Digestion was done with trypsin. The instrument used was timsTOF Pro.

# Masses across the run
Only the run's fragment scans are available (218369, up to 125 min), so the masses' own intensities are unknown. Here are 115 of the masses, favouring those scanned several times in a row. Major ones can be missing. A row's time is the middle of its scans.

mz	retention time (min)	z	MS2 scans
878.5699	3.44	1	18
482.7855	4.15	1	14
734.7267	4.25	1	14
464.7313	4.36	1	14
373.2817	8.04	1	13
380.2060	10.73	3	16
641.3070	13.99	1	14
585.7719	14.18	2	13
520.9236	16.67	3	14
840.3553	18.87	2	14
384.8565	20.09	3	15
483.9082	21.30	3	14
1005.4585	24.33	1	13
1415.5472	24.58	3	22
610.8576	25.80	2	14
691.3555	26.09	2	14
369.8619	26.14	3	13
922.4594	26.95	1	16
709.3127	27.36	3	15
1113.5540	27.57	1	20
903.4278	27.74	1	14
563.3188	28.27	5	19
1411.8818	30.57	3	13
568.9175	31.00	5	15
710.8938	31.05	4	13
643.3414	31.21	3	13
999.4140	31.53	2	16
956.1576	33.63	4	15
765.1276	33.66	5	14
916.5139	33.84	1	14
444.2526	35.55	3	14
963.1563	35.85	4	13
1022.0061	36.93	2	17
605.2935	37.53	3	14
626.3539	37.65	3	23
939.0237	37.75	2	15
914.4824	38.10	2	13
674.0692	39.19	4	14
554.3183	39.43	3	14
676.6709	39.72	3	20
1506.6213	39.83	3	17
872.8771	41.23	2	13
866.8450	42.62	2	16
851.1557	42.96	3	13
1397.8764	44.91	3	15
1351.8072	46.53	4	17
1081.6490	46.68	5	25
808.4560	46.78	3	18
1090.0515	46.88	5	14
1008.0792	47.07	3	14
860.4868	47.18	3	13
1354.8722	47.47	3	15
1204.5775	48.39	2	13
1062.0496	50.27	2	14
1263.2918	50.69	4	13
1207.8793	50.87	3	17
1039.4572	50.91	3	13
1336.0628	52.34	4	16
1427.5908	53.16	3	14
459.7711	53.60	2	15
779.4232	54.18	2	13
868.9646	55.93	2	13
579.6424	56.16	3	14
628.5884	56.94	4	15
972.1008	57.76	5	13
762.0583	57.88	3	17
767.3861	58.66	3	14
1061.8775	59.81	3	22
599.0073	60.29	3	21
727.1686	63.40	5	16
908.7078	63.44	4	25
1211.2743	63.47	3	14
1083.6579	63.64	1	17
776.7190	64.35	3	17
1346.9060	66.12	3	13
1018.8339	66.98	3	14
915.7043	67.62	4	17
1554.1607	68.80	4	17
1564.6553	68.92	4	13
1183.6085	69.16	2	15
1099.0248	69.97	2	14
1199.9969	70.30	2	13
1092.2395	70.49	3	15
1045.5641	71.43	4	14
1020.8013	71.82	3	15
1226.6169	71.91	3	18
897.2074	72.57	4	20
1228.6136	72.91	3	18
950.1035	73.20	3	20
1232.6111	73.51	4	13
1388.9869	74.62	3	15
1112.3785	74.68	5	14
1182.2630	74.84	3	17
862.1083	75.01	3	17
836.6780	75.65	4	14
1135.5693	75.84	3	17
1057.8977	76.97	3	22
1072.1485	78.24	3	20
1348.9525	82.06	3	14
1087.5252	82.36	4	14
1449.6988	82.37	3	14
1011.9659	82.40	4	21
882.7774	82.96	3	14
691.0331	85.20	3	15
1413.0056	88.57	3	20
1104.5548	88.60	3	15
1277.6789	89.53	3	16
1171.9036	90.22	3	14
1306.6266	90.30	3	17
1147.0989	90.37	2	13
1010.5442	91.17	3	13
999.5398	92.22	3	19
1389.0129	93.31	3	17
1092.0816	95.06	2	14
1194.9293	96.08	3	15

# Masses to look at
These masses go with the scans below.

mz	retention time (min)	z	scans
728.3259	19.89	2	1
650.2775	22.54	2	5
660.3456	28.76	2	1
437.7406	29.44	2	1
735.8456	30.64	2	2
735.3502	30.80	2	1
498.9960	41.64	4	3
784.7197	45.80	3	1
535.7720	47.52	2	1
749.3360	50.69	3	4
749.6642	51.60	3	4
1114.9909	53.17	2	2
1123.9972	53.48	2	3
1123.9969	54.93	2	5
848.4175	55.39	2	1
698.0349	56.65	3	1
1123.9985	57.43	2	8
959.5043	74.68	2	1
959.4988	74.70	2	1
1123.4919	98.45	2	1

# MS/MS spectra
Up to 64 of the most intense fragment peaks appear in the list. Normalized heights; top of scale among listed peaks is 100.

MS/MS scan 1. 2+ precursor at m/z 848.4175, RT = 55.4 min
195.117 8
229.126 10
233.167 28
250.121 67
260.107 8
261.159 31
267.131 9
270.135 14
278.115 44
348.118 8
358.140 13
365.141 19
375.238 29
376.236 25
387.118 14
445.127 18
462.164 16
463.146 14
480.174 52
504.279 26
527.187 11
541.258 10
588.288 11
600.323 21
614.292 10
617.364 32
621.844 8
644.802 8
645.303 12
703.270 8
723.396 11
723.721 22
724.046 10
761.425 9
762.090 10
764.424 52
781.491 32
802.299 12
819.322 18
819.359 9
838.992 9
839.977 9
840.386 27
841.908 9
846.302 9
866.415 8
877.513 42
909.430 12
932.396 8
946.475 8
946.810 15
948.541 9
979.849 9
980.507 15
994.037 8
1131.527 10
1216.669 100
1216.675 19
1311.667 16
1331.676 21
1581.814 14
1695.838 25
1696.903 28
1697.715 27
Proposed peptide: NYSDPGNAIFLESIR - 99%
Peak assignments: 233.167 -> int(IF-CO), 250.121 -> a2, 260.107 -> b2-H2O, 261.159 -> int(IF), 278.115 -> b2, 348.118 -> b3-NH3, 365.141 -> b3, 375.238 -> y3, 462.164 -> b4-H2O, 463.146 -> b4-NH3, 480.174 -> b4, 504.279 -> y4, 600.323 -> y5-NH3, 617.364 -> y5, 764.424 -> y6, 802.299 -> b8-NH3, 819.322 -> b8, 877.513 -> y7, 932.396 -> b9, 948.541 -> y8, 1216.669 -> y11, 1331.676 -> y12, 1581.814 -> y14, 1695.838 -> prec

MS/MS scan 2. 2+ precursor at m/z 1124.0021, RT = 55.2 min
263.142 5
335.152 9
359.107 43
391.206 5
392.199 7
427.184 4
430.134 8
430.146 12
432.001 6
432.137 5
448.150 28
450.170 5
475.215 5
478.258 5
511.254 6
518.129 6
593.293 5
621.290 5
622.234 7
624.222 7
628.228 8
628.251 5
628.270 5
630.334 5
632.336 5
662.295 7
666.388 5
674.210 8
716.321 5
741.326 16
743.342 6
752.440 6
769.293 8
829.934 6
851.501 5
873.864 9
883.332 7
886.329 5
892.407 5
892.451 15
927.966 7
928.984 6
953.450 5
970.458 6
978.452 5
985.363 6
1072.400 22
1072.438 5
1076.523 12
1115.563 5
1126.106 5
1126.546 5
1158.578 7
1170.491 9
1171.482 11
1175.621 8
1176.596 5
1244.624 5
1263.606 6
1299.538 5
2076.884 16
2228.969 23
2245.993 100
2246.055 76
Proposed peptide: GILGYTEDQVVSTDFN(deam)GDC(cam)R - 55%
Peak assignments: 335.152 -> y2, 450.170 -> y3, 622.234 -> y5, 769.293 -> y6, 985.363 -> y8, 1072.400 -> y9, 1076.523 -> b10, 1158.578 -> b11-NH3, 1171.482 -> y10, 1244.624 -> b12-H2O, 2076.884 -> y18

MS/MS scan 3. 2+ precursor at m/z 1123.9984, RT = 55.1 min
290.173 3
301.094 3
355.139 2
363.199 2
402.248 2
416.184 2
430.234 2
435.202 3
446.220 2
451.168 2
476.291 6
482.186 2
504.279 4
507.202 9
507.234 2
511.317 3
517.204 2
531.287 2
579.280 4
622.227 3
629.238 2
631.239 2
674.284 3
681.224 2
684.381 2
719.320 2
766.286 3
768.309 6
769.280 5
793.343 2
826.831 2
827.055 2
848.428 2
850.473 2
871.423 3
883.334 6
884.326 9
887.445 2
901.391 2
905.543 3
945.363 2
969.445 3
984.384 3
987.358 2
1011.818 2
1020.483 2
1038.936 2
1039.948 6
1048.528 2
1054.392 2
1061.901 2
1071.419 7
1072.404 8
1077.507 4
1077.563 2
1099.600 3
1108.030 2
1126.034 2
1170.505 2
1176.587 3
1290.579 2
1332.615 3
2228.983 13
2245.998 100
Proposed peptide: GILGYTEDQ(deam)VVSTDFNGDC(cam)R - 75%
Peak assignments: 504.279 -> b5, 507.202 -> y4, 768.309 -> y6, 883.334 -> y7, 945.363 -> y16-NH3²⁺, 984.384 -> y8, 1038.936 -> y18²⁺, 1054.392 -> y9-NH3, 1071.419 -> y9, 1077.507 -> b10, 1170.505 -> y10, 1176.587 -> b11

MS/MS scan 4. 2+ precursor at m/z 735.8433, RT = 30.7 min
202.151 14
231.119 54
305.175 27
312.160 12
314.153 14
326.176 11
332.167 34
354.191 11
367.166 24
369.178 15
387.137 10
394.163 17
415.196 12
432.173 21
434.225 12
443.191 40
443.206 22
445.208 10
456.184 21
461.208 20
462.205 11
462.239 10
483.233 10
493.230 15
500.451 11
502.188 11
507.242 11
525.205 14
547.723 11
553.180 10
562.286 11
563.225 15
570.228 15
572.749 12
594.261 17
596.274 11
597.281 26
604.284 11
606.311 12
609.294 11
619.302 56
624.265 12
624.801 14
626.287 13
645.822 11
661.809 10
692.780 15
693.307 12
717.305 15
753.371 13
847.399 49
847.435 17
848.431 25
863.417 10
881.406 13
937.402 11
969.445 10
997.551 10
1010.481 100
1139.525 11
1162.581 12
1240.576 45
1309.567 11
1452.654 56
Proposed peptide: MVTEYLN(deam)GQESAK - 98%
Peak assignments: 231.119 -> b2, 314.153 -> b3-H2O, 332.167 -> b3, 394.163 -> int(TEY), 434.225 -> y4, 443.191 -> b4-H2O, 461.208 -> b4, 493.230 -> int(VTEY), 562.286 -> y5, 596.274 -> a5, 619.302 -> y6, 624.265 -> b5, 661.809 -> y12-NH3²⁺, 717.305 -> y7-NH3, 1010.481 -> y9, 1139.525 -> y10, 1240.576 -> y11

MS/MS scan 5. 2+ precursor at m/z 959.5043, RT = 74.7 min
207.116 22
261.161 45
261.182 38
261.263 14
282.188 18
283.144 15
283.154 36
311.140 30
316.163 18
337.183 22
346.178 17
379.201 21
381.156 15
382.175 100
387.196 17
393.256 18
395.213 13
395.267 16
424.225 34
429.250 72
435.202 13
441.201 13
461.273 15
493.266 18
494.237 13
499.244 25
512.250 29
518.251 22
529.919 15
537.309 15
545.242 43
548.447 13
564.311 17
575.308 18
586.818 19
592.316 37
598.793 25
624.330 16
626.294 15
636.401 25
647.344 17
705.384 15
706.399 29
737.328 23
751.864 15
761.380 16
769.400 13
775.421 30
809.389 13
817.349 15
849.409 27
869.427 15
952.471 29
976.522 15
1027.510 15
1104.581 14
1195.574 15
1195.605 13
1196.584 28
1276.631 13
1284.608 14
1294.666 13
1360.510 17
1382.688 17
Proposed peptide: LFYLSVPAFAYADIAEK - 90%
Peak assignments: 261.161 -> b2, 424.225 -> b3, 537.309 -> b4, 575.308 -> y5, 624.330 -> b5, 705.384 -> b6-H2O, 1027.510 -> y9, 1195.605 -> y11, 1294.666 -> y12

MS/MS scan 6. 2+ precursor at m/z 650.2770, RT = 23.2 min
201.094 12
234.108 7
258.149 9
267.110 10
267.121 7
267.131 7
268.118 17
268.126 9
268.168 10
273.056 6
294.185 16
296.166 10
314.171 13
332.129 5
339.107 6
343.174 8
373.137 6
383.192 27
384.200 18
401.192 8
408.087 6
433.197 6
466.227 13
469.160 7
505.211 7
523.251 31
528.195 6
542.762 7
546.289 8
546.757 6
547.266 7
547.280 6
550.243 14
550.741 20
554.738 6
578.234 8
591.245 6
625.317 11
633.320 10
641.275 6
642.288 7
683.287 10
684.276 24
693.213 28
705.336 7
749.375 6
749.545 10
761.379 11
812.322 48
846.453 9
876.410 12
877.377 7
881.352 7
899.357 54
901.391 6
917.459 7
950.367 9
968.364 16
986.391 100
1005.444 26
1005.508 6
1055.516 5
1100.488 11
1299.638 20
Proposed peptide: EALSSEC(cam)GGDFK - 99%
Peak assignments: 294.185 -> y2, 296.166 -> b3-H2O, 314.171 -> b3, 383.192 -> b4-H2O, 466.227 -> y4, 523.251 -> y5, 550.243 -> y10²⁺, 641.275 -> prec-H2O²⁺, 683.287 -> y6, 812.322 -> y7, 881.352 -> y8-H2O, 899.357 -> y8, 968.364 -> y9-H2O, 986.391 -> y9

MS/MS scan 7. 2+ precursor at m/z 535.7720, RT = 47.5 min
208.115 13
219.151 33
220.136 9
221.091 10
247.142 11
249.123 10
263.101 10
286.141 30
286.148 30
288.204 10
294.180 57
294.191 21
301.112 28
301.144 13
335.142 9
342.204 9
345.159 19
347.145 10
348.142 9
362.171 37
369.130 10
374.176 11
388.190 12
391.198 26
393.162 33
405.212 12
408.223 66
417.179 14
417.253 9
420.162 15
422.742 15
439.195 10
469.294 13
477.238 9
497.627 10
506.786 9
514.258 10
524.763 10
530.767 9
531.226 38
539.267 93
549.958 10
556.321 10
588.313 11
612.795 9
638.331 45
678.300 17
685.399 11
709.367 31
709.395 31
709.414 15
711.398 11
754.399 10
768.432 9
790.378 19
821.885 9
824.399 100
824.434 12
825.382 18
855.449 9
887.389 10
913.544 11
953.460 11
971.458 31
Proposed peptide: VFDAVMNFK - 99%
Peak assignments: 219.151 -> a2, 247.142 -> b2, 263.101 -> int(FD), 286.141 -> int(DAV), 294.180 -> y2, 345.159 -> int(VMN), 362.171 -> b3, 391.198 -> y3-NH3, 408.223 -> y3, 417.179 -> int(DAVM), 477.238 -> y8-H2O²⁺, 514.258 -> b5-H2O, 539.267 -> y4, 638.331 -> y5, 709.367 -> y6, 824.399 -> y7, 953.460 -> y8-H2O, 971.458 -> y8

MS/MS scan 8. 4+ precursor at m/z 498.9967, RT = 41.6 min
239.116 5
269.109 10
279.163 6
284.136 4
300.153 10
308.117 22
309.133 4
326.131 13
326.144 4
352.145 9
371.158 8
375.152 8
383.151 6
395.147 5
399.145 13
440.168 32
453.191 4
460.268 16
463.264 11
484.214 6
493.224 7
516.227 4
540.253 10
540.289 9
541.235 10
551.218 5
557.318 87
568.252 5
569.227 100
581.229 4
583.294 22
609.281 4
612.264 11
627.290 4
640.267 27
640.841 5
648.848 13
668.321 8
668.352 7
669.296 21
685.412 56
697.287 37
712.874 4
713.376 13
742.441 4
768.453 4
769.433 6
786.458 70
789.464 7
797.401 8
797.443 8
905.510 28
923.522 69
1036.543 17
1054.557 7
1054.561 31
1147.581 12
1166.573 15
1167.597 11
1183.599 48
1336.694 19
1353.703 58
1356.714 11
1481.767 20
Proposed peptide: HGNW(ox)GAGLEMHTKPWVR selected as M+1 - 80% / H(ox)GNWGAGLEMHTKPWVR selected as M+1 - 15%
Localization is not certain.
Peak assignments under the best match: 239.116 -> int(HT), 269.109 -> int(MH), 279.163 -> y4²⁺, 300.153 -> int(GLE), 309.133 -> b3, 460.268 -> y3, 540.289 -> y4-NH3, 557.318 -> y4, 583.294 -> y9-H2O²⁺, 648.848 -> y10²⁺, 668.352 -> y11-H2O²⁺, 685.412 -> y5, 712.874 -> y12²⁺, 713.376 -> y12²⁺ 13C, 768.453 -> y6-H2O, 769.433 -> y6-NH3, 786.458 -> y6, 905.510 -> y7-H2O, 923.522 -> y7, 1036.543 -> y8-H2O, 1054.561 -> y8, 1166.573 -> y9-NH3, 1183.599 -> y9, 1336.694 -> y11-NH3, 1353.703 -> y11, 1481.767 -> y13

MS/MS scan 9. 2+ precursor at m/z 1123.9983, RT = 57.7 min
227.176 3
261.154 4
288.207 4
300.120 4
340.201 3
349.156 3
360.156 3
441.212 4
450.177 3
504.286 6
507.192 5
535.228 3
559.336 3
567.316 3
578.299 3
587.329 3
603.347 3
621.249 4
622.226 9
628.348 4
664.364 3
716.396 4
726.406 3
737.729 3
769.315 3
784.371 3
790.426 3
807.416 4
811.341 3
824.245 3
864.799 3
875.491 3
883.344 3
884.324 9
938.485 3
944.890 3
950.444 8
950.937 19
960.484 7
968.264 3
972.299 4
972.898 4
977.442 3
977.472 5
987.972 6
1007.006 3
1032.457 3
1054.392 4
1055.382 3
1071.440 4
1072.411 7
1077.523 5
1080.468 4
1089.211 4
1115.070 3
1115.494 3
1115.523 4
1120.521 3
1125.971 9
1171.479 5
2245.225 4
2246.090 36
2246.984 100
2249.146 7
Proposed peptide: GILGYTEDQVVSTDFN(deam)GDC(cam)R - 85%
Peak assignments: 450.177 -> y3, 504.286 -> b5, 507.192 -> y4, 587.329 -> b6-H2O, 622.226 -> y5, 884.324 -> y7, 944.890 -> y16-H2O²⁺, 977.472 -> b9, 1054.392 -> y9-H2O, 1055.382 -> y9-NH3, 1072.411 -> y9, 1115.494 -> prec-NH3²⁺, 1171.479 -> y10

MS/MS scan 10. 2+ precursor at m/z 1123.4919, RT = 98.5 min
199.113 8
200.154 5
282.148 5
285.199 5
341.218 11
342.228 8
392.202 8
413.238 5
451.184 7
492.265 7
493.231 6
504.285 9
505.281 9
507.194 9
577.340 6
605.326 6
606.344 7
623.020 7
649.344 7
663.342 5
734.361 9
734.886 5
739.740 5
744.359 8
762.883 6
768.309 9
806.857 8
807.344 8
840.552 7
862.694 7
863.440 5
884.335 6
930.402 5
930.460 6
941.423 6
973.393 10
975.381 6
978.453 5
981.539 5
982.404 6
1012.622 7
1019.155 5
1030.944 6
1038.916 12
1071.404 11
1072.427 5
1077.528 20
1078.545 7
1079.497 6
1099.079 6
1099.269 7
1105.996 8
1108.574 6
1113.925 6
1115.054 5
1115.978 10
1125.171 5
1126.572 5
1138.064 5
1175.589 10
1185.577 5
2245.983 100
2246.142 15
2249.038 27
Compared with scan 9, this peptide measures about 1.01 Da lighter. Shared peaks include scan 9's b5 and y4. Moved by the same mass: that scan's y9 to 1071.404.
Proposed peptide: GILGYTEDQVVSTDFNGDC(cam)R - 90%
Peak assignments: 341.218 -> b4, 504.285 -> b5, 507.194 -> y4, 605.326 -> b6, 734.361 -> b7, 768.309 -> y6, 973.393 -> y17-NH3²⁺, 1071.404 -> y9, 1175.589 -> b11, 2245.983 -> prec

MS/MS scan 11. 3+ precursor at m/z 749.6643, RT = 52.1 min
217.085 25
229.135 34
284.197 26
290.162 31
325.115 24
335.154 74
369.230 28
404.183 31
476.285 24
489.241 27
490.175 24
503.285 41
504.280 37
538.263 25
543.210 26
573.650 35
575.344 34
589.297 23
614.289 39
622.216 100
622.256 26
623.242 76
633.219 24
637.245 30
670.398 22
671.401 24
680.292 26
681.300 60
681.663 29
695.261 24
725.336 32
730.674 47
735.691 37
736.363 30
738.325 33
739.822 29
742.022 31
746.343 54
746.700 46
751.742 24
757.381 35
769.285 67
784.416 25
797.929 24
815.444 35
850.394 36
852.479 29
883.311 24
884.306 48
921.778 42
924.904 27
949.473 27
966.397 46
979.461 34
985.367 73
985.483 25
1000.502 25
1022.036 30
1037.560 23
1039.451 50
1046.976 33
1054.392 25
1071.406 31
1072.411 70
The same neutral mass as scan 9, at another charge, but 6 min earlier. The peaks in common include that scan's b5, y5, y7 and y9.
Proposed peptide: GILGYTEDQVVSTDFN(deam)GDC(cam)R - 85%
Peak assignments: 284.197 -> b3, 335.154 -> y2, 476.285 -> a5, 490.175 -> y4-NH3, 504.280 -> b5, 622.216 -> y5, 769.285 -> y6, 884.306 -> y7, 985.367 -> y8, 1054.392 -> y9-H2O, 1072.411 -> y9

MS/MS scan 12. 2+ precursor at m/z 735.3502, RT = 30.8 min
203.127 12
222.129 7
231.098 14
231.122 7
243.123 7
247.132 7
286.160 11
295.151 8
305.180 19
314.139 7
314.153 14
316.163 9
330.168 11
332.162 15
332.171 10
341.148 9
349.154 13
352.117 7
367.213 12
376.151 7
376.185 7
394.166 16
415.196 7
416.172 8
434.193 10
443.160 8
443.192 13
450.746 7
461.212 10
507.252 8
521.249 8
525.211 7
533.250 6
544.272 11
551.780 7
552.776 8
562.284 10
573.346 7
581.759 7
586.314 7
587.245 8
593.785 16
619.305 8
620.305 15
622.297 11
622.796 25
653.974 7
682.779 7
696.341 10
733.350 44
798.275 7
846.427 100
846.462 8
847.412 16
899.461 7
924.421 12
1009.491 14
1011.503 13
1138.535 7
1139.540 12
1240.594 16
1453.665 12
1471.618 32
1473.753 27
Relative to scan 4, the neutral mass is about 0.99 Da lighter. Shared peaks include scan 4's b3, b4, y5 and y6. Moved by the same mass: that scan's y9 to 1009.491, y10 to 1138.535.
Proposed peptide: MVTEYLNGQESAK - 99%
Peak assignments: 305.180 -> y3, 314.153 -> b3-H2O, 330.168 -> int(VTE), 332.162 -> b3, 443.192 -> b4-H2O, 461.212 -> b4, 544.272 -> y5-H2O, 562.284 -> y5, 619.305 -> y6, 620.305 -> y11²⁺, 733.350 -> y7, 846.427 -> y8, 1009.491 -> y9, 1138.535 -> y10

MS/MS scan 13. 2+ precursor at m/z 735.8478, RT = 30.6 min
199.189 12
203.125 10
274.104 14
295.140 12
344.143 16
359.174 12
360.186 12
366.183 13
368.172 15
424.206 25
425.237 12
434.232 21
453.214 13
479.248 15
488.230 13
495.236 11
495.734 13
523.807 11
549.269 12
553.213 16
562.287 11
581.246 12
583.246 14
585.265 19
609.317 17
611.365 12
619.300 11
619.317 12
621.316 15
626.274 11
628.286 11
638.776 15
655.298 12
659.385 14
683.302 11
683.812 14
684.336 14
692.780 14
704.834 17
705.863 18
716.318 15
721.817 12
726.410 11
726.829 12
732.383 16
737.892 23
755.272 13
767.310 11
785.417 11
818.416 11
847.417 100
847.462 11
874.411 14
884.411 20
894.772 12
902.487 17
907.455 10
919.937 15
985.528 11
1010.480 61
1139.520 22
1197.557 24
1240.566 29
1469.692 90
Same precursor as scan 4 and at about the same time. Recurring here: that scan's y4, y5, y6, y9, y10 and y11.
Proposed peptide: MVTEYLN(deam)GQESAK - 95%
Peak assignments: 203.125 -> a2, 424.206 -> y8²⁺, 434.232 -> y4, 562.287 -> y5, 619.300 -> y6, 716.318 -> y7-H2O, 726.829 -> prec-H2O²⁺, 847.417 -> y8, 1010.480 -> y9, 1139.520 -> y10, 1240.566 -> y11

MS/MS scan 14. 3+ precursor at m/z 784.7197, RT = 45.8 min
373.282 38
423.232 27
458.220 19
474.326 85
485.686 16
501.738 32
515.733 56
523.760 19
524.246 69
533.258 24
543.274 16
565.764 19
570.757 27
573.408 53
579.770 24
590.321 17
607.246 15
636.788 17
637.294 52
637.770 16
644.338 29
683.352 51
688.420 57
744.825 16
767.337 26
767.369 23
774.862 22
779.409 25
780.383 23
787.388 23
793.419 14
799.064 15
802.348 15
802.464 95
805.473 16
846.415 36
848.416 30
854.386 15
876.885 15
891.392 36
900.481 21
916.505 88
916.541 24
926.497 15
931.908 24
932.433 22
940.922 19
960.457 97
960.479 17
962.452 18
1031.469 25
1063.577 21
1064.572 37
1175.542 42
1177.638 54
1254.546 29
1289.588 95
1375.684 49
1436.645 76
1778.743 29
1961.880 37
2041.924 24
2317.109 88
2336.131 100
Proposed peptide: AITHPYYNSQNFNNDVTLLK - 99%
Peak assignments: 373.282 -> y3, 423.232 -> b4, 474.326 -> y4, 515.733 -> b9-NH3²⁺, 524.246 -> b9²⁺, 579.770 -> b10-NH3²⁺, 636.788 -> b11-NH3²⁺, 644.338 -> y11-H2O²⁺, 683.352 -> b6, 688.420 -> y6, 767.337 -> b13-NH3²⁺, 802.464 -> y7, 846.415 -> b7, 916.505 -> y8, 960.457 -> b8, 1063.577 -> y9, 1175.542 -> b10, 1177.638 -> y10, 1289.588 -> b11, 1375.684 -> y12-NH3, 1436.645 -> b12, 1961.880 -> b17-H2O

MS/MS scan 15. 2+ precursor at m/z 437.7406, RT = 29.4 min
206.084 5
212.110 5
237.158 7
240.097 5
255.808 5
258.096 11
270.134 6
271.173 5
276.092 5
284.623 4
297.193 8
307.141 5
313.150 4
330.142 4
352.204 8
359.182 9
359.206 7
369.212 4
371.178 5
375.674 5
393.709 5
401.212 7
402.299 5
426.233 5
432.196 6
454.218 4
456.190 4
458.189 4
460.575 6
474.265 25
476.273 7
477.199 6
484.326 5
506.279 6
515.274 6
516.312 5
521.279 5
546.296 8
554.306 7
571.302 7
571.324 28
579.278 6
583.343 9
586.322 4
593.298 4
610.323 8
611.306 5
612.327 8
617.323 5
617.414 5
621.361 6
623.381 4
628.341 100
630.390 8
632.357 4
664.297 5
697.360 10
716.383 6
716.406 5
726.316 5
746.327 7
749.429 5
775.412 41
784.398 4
Proposed peptide: VFGPGIER - 90%
Peak assignments: 401.212 -> b4, 474.265 -> y4, 571.324 -> b6, 610.323 -> y6-H2O, 611.306 -> y6-NH3, 628.341 -> y6, 775.412 -> y7

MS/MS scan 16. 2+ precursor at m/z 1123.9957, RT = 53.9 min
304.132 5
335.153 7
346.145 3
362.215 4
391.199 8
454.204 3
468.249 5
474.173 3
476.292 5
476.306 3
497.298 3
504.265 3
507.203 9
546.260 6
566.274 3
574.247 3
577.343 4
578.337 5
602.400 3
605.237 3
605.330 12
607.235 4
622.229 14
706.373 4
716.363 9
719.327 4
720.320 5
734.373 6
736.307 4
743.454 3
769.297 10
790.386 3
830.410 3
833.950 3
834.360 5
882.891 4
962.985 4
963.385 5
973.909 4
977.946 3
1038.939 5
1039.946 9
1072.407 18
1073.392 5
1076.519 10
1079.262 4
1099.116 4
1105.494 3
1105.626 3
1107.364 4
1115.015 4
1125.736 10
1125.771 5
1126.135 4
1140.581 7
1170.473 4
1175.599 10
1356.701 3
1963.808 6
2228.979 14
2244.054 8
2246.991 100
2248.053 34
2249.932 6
The same precursor as scan 9, but 4 min earlier. Shared peaks include that scan's y4, y5 and y9.
Proposed peptide: GILGYTEDQVVSTDFN(deam)GDC(cam)R - 99%
Peak assignments: 335.153 -> y2, 507.203 -> y4, 605.330 -> b6, 622.229 -> y5, 716.363 -> b7-H2O, 734.373 -> b7, 769.297 -> y6, 1038.939 -> y18²⁺, 1072.407 -> y9, 1076.519 -> b10, 1175.599 -> b11, 1963.808 -> y17, 2246.991 -> prec

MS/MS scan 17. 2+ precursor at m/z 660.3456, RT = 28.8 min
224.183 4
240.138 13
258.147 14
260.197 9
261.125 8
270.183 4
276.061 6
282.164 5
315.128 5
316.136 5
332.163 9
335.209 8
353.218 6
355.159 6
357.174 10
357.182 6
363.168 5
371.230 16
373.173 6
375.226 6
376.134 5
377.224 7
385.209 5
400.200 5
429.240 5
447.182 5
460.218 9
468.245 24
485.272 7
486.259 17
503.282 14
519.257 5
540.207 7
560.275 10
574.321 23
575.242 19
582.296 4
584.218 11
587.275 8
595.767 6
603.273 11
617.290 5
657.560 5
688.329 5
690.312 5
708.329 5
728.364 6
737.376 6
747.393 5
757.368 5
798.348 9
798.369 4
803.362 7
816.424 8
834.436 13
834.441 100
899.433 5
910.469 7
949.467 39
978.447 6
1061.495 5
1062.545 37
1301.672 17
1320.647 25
Proposed peptide: no reliable match

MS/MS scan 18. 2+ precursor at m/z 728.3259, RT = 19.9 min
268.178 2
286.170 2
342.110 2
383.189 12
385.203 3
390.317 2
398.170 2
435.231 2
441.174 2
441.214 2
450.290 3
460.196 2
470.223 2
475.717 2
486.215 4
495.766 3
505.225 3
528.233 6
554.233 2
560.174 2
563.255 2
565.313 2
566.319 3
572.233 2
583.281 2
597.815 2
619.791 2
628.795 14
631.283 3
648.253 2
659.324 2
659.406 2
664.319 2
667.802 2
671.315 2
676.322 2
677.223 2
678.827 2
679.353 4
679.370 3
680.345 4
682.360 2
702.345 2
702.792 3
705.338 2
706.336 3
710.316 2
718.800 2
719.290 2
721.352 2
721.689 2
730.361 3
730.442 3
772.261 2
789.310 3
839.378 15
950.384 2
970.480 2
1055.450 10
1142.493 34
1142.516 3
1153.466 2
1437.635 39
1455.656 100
Relative to scan 6, this peptide measures about 156.10 Da heavier. Shifted by that mass: that scan's y2 to 450.290 (y3 here), y5 to 679.353 (y6 here), y6 to 839.378 (y7 here), y8 to 1055.450 (y9 here), y9 to 1142.493 (y10 here).
Proposed peptide: EALSSEC(cam)GGDFKR - 99%
Peak assignments: 286.170 -> a3, 383.189 -> b4-H2O, 450.290 -> y3, 470.223 -> b5-H2O, 475.717 -> y8-H2O²⁺, 528.233 -> y9²⁺, 565.313 -> y4, 679.353 -> y6, 839.378 -> y7, 1055.450 -> y9, 1142.493 -> y10, 1153.466 -> b11, 1455.656 -> prec

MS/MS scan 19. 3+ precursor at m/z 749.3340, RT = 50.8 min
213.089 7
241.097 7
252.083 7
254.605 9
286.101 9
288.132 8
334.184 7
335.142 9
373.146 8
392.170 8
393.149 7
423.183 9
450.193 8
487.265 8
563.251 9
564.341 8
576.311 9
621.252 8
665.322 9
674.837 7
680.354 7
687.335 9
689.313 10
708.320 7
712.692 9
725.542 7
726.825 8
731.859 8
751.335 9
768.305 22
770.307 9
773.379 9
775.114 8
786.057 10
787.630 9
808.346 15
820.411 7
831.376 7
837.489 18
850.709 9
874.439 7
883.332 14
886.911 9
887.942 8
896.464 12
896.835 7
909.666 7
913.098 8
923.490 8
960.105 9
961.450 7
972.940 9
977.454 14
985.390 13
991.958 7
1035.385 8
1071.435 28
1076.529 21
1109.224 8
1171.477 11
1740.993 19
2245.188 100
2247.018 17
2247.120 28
Relative to scan 11, this peptide measures about 0.99 Da lighter. Moved by the same mass: scan 11's y6 to 768.305, y7 to 883.332, y9 to 1071.435.
Proposed peptide: GILGYTEDQVVSTDFNGDC(cam)R - 90%
Peak assignments: 621.252 -> y5, 768.305 -> y6, 831.376 -> b8-H2O, 883.332 -> y7, 977.454 -> b9, 1071.435 -> y9, 1076.529 -> b10

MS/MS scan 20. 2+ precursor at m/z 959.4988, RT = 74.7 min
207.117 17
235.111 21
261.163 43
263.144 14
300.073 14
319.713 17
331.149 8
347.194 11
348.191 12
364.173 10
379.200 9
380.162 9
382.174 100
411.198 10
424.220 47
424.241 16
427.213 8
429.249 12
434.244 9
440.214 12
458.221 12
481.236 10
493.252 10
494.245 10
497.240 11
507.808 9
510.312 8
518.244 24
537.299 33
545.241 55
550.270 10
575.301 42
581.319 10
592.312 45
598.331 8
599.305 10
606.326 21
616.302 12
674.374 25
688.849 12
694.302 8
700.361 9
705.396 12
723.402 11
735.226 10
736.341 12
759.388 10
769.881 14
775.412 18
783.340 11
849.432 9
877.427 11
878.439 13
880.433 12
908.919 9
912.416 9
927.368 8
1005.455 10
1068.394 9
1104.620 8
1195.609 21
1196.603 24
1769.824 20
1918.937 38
Same precursor as scan 5 and at about the same time. Recurring here: that scan's b2, b3, b4, y5 and y11.
Proposed peptide: LFYLSVPAFAYADIAEK - 90%
Peak assignments: 261.163 -> b2, 347.194 -> y3, 382.174 -> int(FAY), 424.220 -> b3, 537.299 -> b4, 575.301 -> y5, 606.326 -> b5-H2O, 705.396 -> b6-H2O, 723.402 -> b6, 880.433 -> y8, 1195.609 -> y11, 1196.603 -> y11 13C

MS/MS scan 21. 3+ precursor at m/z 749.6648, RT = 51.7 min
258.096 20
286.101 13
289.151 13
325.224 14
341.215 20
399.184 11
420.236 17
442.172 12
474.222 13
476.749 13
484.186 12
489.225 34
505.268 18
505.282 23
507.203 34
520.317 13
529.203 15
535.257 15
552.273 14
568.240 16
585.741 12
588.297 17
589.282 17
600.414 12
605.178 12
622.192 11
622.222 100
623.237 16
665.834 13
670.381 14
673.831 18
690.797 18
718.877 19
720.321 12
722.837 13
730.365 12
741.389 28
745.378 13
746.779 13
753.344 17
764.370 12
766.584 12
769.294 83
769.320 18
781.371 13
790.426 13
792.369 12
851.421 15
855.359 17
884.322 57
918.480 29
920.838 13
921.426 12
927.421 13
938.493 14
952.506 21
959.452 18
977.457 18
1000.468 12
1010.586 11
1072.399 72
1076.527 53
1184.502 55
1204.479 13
The same precursor as scan 11 and at about the same time. Shared peaks include that scan's y5, y6, y7 and y9.
Proposed peptide: GILGYTEDQVVSTDFN(deam)GDC(cam)R - 90%
Peak assignments: 341.215 -> b4, 484.186 -> y8-H2O²⁺, 507.203 -> y4, 622.222 -> y5, 690.797 -> y12-H2O²⁺, 769.294 -> y6, 884.322 -> y7, 959.452 -> b9-H2O, 977.457 -> b9, 1072.399 -> y9, 1076.527 -> b10

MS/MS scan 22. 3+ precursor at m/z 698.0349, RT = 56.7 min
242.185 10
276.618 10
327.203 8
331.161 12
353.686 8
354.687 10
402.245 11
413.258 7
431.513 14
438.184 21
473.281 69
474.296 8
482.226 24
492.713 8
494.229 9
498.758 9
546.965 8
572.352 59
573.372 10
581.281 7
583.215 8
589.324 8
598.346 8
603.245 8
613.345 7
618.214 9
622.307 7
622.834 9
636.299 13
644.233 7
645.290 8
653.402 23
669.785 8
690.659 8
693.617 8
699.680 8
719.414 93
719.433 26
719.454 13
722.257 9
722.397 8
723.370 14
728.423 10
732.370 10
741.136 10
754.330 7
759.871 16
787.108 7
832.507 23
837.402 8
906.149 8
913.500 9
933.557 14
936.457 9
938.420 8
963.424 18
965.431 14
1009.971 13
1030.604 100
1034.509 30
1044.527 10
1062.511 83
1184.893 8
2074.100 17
Proposed peptide: not identified

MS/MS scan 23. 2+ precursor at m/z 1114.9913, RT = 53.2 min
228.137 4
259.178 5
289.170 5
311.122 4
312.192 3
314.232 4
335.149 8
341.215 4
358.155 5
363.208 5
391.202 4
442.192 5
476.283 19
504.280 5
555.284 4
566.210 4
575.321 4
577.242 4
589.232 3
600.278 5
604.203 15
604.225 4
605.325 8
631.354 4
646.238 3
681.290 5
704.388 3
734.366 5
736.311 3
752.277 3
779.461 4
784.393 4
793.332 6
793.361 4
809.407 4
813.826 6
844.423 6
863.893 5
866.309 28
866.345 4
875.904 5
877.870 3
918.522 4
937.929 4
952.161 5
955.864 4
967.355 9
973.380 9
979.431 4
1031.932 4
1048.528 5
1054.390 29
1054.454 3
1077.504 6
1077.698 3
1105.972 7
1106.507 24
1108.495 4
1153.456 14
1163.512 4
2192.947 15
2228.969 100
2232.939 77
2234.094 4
Relative to scan 10, this peptide measures about 17.00 Da lighter. Shared peaks include scan 10's b4, b5, b6 and b7. Moved by the same mass: that scan's y9 to 1054.390.
Proposed peptide: GILGYTEDQVVSTDFN(-nh3)GDC(cam)R - 70%
Peak assignments: 335.149 -> y2, 341.215 -> b4, 476.283 -> a5, 504.280 -> b5, 577.242 -> y10²⁺, 604.225 -> y5, 605.325 -> b6, 734.366 -> b7, 866.309 -> y7, 967.355 -> y8, 973.380 -> y17²⁺, 1054.390 -> y9, 1105.972 -> prec-H2O²⁺, 1153.456 -> y10, 2228.969 -> prec

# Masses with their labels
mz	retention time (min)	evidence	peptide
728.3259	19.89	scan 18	EALSSEC(cam)GGDFKR
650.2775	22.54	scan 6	EALSSEC(cam)GGDFK
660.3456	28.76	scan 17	unassigned
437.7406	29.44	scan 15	VFGPGIER
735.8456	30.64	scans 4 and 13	MVTEYLN(deam)GQESAK
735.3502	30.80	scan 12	MVTEYLNGQESAK
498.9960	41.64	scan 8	HGNW(ox)GAGLEMHTKPWVR selected as M+1 (site uncertain)
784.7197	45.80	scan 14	AITHPYYNSQNFNNDVTLLK
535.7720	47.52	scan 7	VFDAVMNFK
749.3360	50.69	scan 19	GILGYTEDQVVSTDFNGDC(cam)R
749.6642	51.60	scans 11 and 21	GILGYTEDQVVSTDFN(deam)GDC(cam)R
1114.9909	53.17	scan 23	GILGYTEDQVVSTDFN(-nh3)GDC(cam)R (uncertain)
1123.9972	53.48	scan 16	GILGYTEDQVVSTDFN(deam)GDC(cam)R
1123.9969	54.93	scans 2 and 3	GILGYTEDQ(deam)VVSTDFNGDC(cam)R (uncertain)
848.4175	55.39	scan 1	NYSDPGNAIFLESIR
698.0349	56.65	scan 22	unassigned
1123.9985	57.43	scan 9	GILGYTEDQVVSTDFN(deam)GDC(cam)R
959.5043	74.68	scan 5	LFYLSVPAFAYADIAEK
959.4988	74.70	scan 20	LFYLSVPAFAYADIAEK
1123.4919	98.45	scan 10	GILGYTEDQVVSTDFNGDC(cam)R